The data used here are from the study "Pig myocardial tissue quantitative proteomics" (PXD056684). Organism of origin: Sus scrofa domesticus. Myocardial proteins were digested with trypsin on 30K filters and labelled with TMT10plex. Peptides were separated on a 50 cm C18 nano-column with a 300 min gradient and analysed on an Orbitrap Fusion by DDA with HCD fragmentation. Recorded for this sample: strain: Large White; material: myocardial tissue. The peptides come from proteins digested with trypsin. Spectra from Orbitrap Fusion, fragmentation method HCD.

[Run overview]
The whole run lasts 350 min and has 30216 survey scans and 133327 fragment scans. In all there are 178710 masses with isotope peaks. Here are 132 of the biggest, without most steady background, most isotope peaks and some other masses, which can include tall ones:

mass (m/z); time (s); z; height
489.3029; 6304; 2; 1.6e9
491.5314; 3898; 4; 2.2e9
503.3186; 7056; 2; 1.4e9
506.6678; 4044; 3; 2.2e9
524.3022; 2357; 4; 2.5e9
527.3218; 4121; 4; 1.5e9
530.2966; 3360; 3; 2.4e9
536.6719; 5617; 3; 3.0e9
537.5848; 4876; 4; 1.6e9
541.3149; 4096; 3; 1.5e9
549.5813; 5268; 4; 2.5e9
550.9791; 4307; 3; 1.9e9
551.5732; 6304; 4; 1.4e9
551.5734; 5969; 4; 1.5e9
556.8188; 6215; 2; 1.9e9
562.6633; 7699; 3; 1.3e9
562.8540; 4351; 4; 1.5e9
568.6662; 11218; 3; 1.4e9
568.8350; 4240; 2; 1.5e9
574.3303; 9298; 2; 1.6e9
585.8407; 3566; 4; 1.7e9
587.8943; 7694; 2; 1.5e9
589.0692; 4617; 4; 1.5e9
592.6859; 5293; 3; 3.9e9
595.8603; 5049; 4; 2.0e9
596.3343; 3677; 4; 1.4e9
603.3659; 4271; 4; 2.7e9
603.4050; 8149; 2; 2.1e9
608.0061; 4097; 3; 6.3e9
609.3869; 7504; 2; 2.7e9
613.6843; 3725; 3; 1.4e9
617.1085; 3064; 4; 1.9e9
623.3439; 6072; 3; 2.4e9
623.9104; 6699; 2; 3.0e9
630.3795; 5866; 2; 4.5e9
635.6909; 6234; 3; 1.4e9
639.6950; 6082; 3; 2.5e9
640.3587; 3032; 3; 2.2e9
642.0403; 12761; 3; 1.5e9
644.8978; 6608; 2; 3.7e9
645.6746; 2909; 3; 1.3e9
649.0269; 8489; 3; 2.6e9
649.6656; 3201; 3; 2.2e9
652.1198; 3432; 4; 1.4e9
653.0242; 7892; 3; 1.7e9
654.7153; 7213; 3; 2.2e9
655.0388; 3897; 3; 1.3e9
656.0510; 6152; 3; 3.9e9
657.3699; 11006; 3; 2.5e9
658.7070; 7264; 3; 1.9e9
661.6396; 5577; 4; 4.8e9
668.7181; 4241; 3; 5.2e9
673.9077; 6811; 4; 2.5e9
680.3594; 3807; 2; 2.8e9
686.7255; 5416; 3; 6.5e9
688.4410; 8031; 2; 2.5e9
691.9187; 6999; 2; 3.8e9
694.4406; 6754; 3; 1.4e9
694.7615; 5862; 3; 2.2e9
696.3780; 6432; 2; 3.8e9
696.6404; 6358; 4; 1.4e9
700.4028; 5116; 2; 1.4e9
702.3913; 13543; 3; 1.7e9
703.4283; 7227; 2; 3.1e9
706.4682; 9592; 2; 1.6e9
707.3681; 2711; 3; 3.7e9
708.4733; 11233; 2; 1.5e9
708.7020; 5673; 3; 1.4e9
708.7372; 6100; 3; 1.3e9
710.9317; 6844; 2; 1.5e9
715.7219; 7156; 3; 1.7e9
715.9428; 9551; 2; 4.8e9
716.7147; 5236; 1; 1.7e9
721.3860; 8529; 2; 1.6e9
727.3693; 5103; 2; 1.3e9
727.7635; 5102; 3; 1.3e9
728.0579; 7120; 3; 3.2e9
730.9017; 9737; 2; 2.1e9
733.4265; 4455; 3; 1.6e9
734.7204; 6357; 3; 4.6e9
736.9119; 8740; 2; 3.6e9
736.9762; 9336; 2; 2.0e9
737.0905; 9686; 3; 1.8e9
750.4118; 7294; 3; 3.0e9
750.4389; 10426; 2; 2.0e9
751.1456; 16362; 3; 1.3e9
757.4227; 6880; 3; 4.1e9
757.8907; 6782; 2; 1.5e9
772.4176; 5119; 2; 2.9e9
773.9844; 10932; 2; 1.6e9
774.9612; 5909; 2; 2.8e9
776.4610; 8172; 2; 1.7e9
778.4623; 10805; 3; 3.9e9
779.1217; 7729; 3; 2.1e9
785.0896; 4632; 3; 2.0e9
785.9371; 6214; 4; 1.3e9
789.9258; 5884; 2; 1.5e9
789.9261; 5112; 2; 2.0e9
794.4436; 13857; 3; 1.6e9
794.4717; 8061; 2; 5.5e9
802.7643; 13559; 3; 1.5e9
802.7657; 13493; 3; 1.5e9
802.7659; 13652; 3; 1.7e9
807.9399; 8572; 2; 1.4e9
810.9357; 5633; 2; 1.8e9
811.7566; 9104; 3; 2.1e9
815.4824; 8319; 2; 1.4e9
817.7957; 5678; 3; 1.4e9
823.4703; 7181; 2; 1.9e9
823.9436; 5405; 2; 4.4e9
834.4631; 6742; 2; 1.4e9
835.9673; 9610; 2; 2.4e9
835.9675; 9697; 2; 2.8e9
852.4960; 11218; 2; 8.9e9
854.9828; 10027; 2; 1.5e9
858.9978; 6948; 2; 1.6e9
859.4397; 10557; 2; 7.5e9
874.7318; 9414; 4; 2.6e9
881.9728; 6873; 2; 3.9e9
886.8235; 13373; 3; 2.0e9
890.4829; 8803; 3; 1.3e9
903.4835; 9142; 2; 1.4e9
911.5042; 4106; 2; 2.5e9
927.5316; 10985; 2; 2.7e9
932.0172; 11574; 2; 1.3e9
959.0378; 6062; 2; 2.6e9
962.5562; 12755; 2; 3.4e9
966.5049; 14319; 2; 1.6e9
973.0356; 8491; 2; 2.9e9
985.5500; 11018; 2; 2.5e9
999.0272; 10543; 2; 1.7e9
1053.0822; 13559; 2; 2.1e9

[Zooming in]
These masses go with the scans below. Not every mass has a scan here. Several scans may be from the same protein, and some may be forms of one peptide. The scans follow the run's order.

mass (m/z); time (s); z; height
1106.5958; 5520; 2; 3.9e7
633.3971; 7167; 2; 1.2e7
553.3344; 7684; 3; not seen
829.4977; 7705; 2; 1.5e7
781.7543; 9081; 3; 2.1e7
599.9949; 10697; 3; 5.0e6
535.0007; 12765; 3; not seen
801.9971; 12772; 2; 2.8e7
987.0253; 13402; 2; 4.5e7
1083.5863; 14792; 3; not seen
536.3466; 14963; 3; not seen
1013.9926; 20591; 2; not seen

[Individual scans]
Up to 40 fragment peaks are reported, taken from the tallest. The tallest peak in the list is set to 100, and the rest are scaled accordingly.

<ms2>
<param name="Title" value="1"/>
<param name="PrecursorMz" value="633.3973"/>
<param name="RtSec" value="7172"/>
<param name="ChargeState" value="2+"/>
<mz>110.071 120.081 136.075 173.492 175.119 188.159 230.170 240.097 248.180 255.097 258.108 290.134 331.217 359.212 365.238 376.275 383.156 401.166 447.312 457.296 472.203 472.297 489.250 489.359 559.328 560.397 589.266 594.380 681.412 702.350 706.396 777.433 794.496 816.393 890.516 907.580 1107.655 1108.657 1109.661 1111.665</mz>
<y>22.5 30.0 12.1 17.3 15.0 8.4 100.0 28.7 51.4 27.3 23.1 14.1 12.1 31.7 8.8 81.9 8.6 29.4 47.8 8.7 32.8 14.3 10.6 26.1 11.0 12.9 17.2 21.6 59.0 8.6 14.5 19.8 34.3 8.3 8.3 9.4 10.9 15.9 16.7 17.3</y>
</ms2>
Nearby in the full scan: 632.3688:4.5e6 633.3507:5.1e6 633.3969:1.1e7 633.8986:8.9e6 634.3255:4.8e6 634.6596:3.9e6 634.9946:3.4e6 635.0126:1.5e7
Ranking:
* (tmt)-EISFAIK(tmt) 0.99
Protein: Methylmalonyl-CoA mutase, mitochondrial (MMUT, Q8MI68)
Peak annotations: 120.08 is imm. F; 230.17 is whole tag; 331.22 is a1; 359.21 is b1; 376.28 is y1; 472.30 is b2; 489.36 is y2; 559.33 is b3; 560.40 is y3; 706.40 is b4; 777.43 is b5; 794.50 is y5; 890.52 is b6; 907.58 is y6

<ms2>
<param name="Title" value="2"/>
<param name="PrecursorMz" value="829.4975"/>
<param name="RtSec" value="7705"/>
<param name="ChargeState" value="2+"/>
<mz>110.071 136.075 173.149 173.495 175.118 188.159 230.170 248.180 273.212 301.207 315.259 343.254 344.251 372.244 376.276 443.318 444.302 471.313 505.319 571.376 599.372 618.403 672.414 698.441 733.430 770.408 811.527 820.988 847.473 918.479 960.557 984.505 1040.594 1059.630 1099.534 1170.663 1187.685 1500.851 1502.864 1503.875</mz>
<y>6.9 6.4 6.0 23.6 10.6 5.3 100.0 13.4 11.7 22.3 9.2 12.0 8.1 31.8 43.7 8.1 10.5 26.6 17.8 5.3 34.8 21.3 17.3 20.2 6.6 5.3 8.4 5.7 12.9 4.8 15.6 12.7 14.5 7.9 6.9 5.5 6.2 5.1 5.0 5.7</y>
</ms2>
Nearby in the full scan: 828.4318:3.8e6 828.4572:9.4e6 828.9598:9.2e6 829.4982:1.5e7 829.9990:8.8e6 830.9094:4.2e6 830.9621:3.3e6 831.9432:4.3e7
Ranking:
* (tmt)-AAVQVLNDIEK(tmt) 0.99
Protein: Methylmalonyl-CoA mutase, mitochondrial (MMUT, Q8MI68)
Peak annotations: 230.17 is whole tag; 273.21 is a1; 301.21 is b1; 344.25 is a2; 372.24 is b2; 376.28 is y1; 443.32 is a3; 471.31 is b3; 505.32 is y2; 571.38 is a4; 599.37 is b4; 618.40 is y3; 698.44 is b5; 733.43 is y4; 811.53 is b6; 820.99 is p-NH3++; 847.47 is y5; 960.56 is y6; 1040.59 is b8; 1059.63 is y7; 1170.66 is y8-NH3; 1187.69 is y8

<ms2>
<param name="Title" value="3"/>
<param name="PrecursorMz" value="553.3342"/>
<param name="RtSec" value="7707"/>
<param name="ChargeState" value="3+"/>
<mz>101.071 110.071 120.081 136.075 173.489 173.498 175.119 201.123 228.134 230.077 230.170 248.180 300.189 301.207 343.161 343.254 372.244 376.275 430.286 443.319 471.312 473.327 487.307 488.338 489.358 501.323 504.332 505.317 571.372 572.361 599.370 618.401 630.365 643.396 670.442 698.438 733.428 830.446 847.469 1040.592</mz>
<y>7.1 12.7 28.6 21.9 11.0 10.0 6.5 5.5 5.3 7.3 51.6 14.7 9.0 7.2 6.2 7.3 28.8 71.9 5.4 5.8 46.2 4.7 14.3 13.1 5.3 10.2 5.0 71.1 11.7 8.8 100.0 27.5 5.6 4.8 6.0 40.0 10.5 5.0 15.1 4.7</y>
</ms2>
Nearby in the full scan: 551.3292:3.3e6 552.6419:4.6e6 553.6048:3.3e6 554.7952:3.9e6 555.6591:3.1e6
Same neutral mass as scan 2, at another charge and at about the same time. The peaks in common include scan 2's b4, b5, b8, y1, y2, y3, y4 and y5.
Ranking:
* (tmt)-AAVQVLNDIEK(tmt) 0.99
Protein: Methylmalonyl-CoA mutase, mitochondrial (MMUT, Q8MI68)
Peak annotations: 101.07 is imm. Q; 228.13 is int VQ; 230.08 is int ND; 230.17 is whole tag; 301.21 is b1; 343.16 is int LND; 372.24 is b2; 376.28 is y1; 443.32 is a3; 471.31 is b3; 487.31 is y2-H2O; 505.32 is y2; 571.37 is a4; 599.37 is b4; 618.40 is y3; 670.44 is a5; 698.44 is b5; 733.43 is y4; 830.45 is y5-NH3; 847.47 is y5; 1040.59 is b8

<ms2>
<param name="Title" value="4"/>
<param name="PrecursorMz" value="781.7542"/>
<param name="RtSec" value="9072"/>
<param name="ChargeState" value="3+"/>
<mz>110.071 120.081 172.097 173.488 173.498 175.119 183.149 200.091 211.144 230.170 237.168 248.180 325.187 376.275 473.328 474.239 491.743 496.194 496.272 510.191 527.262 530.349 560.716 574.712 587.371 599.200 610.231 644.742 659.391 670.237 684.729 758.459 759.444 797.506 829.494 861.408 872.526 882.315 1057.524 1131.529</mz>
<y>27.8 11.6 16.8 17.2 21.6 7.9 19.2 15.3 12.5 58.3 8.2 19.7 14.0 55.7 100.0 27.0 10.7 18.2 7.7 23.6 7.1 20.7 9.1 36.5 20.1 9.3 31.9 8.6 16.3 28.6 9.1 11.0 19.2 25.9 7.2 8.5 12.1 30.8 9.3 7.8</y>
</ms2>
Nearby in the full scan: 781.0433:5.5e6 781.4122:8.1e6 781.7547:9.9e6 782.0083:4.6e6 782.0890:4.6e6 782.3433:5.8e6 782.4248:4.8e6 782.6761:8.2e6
Ranking:
* (tmt)-TVLSELPPAATGSGLATNVC(cam)R 0.60
Protein: Cullin associated and neddylation dissociated 2 (putative) (CAND2, A0A8D1LCC4), if the peptide is right
Peak annotations: 175.12 is y1; 230.17 is whole tag; 759.44 is b5; 872.53 is b6

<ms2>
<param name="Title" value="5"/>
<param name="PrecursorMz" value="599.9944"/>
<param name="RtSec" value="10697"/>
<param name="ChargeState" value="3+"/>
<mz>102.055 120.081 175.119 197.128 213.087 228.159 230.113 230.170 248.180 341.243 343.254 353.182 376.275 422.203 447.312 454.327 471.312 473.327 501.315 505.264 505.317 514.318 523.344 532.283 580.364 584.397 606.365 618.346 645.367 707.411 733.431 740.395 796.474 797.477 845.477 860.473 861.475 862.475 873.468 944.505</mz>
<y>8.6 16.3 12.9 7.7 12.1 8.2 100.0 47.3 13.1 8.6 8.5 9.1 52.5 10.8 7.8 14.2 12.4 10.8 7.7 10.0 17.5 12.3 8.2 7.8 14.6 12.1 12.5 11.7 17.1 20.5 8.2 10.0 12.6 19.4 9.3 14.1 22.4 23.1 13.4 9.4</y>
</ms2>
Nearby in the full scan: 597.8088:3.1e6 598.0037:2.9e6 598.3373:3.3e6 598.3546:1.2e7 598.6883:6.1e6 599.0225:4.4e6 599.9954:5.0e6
Ranking:
* (tmt)-IQLC(cam)EALC(cam)GFK(tmt) at M+1 0.90
Protein: DnaJ heat shock protein family (Hsp40) member A4 (A0A8D1HV67)
Peak annotations: 102.06 is imm. E; 120.08 is imm. F; 230.17 is whole tag; 343.25 is b1; 376.28 is y1; 471.31 is b2; 523.34 is y2; 580.36 is y3; 584.40 is b3; 740.40 is y4; 845.48 is a5; 873.47 is b5; 944.51 is b6

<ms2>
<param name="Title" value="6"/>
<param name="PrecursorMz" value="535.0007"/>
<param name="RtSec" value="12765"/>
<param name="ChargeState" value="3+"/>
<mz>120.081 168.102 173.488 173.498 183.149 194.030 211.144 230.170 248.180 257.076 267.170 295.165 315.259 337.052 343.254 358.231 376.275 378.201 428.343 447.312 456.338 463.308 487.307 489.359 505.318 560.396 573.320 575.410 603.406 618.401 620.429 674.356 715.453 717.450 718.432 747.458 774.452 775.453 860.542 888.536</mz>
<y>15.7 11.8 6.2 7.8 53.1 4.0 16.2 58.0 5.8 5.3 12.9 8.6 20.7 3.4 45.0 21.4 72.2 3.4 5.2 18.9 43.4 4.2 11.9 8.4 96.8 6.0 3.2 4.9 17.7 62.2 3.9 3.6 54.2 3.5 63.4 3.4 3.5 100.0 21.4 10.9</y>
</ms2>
Ranking:
* (tmt)-ILFDGIPLEK(tmt) 0.99
Protein: Methylmalonyl-CoA mutase, mitochondrial (MMUT, Q8MI68)
Peak annotations: 120.08 is imm. F; 183.15 is int IP-CO; 211.14 is int IP; 230.17 is whole tag; 315.26 is a1; 343.25 is b1; 358.23 is y4++; 376.28 is y1; 428.34 is a2; 456.34 is b2; 487.31 is y2-H2O; 505.32 is y2; 575.41 is a3; 603.41 is b3; 618.40 is y3; 715.45 is y4; 718.43 is b4; 747.46 is a5; 775.45 is b5; 860.54 is a6; 888.54 is b6

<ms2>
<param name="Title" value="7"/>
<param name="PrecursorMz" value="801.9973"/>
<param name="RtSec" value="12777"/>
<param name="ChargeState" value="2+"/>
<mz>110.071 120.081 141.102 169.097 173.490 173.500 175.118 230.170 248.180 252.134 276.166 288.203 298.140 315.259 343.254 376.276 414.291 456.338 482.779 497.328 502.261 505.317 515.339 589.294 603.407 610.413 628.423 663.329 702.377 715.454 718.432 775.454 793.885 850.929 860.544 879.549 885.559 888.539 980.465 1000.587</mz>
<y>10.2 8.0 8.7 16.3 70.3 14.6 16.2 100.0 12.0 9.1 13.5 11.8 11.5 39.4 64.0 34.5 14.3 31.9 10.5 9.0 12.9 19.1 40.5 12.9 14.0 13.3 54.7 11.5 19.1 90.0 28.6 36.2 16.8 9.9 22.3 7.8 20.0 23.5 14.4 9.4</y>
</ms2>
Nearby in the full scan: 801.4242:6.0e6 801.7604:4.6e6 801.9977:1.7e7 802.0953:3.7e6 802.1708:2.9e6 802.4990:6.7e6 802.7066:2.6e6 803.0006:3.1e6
Same neutral mass as scan 6, at another charge and at about the same time. Shared peaks include scan 6's b2, b3, b4, b5, b6, y1, y2 and y4.
Ranking:
* (tmt)-ILFDGIPLEK(tmt) 0.99
Protein: Methylmalonyl-CoA mutase, mitochondrial (MMUT, Q8MI68)
Peak annotations: 120.08 is imm. F; 230.17 is whole tag; 315.26 is a1; 343.25 is b1; 376.28 is y1; 456.34 is b2; 505.32 is y2; 603.41 is b3; 715.45 is y4; 718.43 is b4; 775.45 is b5; 860.54 is a6; 885.56 is y6; 888.54 is b6; 1000.59 is y7
Probably mixed in: (tmt)-LATLPATLDPAEYDISPETR (3+), giving 175.12 is y1; 276.17 is y2; 414.29 is b2; 502.26 is y4; 515.34 is b3; 589.29 is y5; 628.42 is b4; 702.38 is y6; 980.47 is y8

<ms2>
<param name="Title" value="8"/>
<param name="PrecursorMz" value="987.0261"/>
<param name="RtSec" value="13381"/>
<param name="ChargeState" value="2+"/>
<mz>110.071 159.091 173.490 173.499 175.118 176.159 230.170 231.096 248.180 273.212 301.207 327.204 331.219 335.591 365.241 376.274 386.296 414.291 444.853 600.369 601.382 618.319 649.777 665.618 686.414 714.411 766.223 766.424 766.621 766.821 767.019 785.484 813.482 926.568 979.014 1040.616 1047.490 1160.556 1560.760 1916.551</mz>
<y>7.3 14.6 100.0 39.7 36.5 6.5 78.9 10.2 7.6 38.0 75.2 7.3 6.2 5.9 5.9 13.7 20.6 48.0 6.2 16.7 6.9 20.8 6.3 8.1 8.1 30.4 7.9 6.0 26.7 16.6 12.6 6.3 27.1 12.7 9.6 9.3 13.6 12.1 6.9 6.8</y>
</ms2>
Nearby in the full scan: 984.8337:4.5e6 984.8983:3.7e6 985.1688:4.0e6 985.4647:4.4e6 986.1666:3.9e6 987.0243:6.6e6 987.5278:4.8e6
Ranking:
* (tmt)-AIWNVINWENVTER 0.99
Protein: Superoxide dismutase (A0A480YQL4)
Peak annotations: 159.09 is imm. W; 175.12 is y1; 230.17 is whole tag; 231.10 is int TE; 273.21 is a1; 301.21 is b1; 327.20 is int NVI; 386.30 is a2; 414.29 is b2; 600.37 is b3; 618.32 is y5; 686.41 is a4; 714.41 is b4; 785.48 is a5; 813.48 is b5; 926.57 is b6; 1040.62 is b7; 1047.49 is y8

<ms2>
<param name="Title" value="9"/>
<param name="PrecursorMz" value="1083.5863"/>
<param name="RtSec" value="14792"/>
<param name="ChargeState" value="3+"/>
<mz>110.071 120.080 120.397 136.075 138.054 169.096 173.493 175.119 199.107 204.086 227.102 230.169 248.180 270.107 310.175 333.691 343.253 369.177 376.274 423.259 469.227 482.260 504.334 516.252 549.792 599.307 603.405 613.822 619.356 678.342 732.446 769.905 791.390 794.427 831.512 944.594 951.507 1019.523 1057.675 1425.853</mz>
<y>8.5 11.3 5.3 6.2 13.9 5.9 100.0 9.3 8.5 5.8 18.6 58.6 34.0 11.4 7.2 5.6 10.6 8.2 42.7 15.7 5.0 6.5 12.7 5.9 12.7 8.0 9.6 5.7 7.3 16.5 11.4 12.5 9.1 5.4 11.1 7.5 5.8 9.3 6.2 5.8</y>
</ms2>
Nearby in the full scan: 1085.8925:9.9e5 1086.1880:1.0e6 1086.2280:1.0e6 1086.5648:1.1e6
Ranking:
* (tmt)-ILFHGEGDQEPELEPGDVIIVLDQK(tmt) 0.99
Protein: DnaJ heat shock protein family (Hsp40) member A4 (A0A8D1HV67)
Peak annotations: 110.07 is imm. H; 120.08 is imm. F; 230.17 is whole tag; 270.11 is int PGD; 343.25 is b1; 369.18 is int PGDV; 376.27 is y1; 469.23 is int EPEL; 482.26 is int PGDVI; 504.33 is y2; 549.79 is b8++; 603.41 is b3; 613.82 is b9++; 619.36 is y3; 678.34 is b10++; 732.45 is y4; 791.39 is b12++; 831.51 is y5; 944.59 is y6; 1057.68 is y7; 1425.85 is y11

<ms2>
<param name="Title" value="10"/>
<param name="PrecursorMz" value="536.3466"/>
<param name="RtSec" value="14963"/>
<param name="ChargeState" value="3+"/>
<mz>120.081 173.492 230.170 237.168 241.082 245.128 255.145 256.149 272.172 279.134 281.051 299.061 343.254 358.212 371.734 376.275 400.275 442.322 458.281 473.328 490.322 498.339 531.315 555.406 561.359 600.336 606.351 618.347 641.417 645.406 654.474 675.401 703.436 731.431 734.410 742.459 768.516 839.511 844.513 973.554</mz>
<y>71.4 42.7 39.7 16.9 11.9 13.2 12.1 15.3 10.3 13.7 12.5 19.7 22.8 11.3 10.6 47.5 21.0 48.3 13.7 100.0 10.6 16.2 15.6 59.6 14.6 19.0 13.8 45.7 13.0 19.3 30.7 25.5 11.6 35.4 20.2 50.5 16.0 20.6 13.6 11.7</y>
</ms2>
Ranking:
* (tmt)-LVLVNPPFLLPR 0.99
Protein: Cullin associated and neddylation dissociated 2 (putative) (CAND2, A0A8D1LCC4)
Peak annotations: 120.08 is imm. F; 230.17 is whole tag; 255.15 is y2-NH3; 272.17 is y2; 343.25 is b1; 358.21 is int PFL; 371.73 is y6++; 442.32 is b2; 498.34 is y4; 555.41 is b3; 645.41 is y5; 654.47 is b4; 742.46 is y6; 768.52 is b5; 839.51 is y7

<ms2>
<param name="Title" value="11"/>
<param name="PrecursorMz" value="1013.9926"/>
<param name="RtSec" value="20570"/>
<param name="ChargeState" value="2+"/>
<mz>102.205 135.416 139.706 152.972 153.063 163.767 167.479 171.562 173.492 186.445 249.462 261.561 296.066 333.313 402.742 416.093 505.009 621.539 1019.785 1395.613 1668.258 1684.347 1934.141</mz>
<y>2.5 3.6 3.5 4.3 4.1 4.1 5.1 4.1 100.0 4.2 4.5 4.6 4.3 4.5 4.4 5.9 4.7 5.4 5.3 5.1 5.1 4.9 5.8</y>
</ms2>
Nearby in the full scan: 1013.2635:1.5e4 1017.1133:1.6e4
Ranking: unassigned

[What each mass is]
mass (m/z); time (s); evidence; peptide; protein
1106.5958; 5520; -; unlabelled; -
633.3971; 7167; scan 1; (tmt)-EISFAIK(tmt); MMUT
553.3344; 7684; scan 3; (tmt)-AAVQVLNDIEK(tmt); MMUT
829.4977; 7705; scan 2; (tmt)-AAVQVLNDIEK(tmt); MMUT
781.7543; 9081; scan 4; (tmt)-TVLSELPPAATGSGLATNVC(cam)R (uncertain); CAND2, if the peptide is right
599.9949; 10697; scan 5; (tmt)-IQLC(cam)EALC(cam)GFK(tmt) at M+1; DnaJ heat shock protein family (Hsp40) member A4 (A0A8D1HV67)
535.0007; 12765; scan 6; (tmt)-ILFDGIPLEK(tmt); MMUT
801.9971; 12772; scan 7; (tmt)-ILFDGIPLEK(tmt); MMUT
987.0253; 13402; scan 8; (tmt)-AIWNVINWENVTER; Superoxide dismutase (A0A480YQL4)
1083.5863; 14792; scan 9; (tmt)-ILFHGEGDQEPELEPGDVIIVLDQK(tmt); DnaJ heat shock protein family (Hsp40) member A4 (A0A8D1HV67)
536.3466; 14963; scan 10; (tmt)-LVLVNPPFLLPR; CAND2
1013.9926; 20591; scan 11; unlabelled; -

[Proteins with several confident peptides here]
- Scans 1, 2, 3, 6 and 7: 3 peptides of Methylmalonyl-CoA mutase, mitochondrial (MMUT, Q8MI68). These scans cover residues 172-181, 596-602 and 731-741 of its 750 residues.
- Scans 5 and 9: 2 peptides of DnaJ heat shock protein family (Hsp40) member A4 (A0A8D1HV67). These scans cover residues 397-421 and 439-449 of its 571 residues.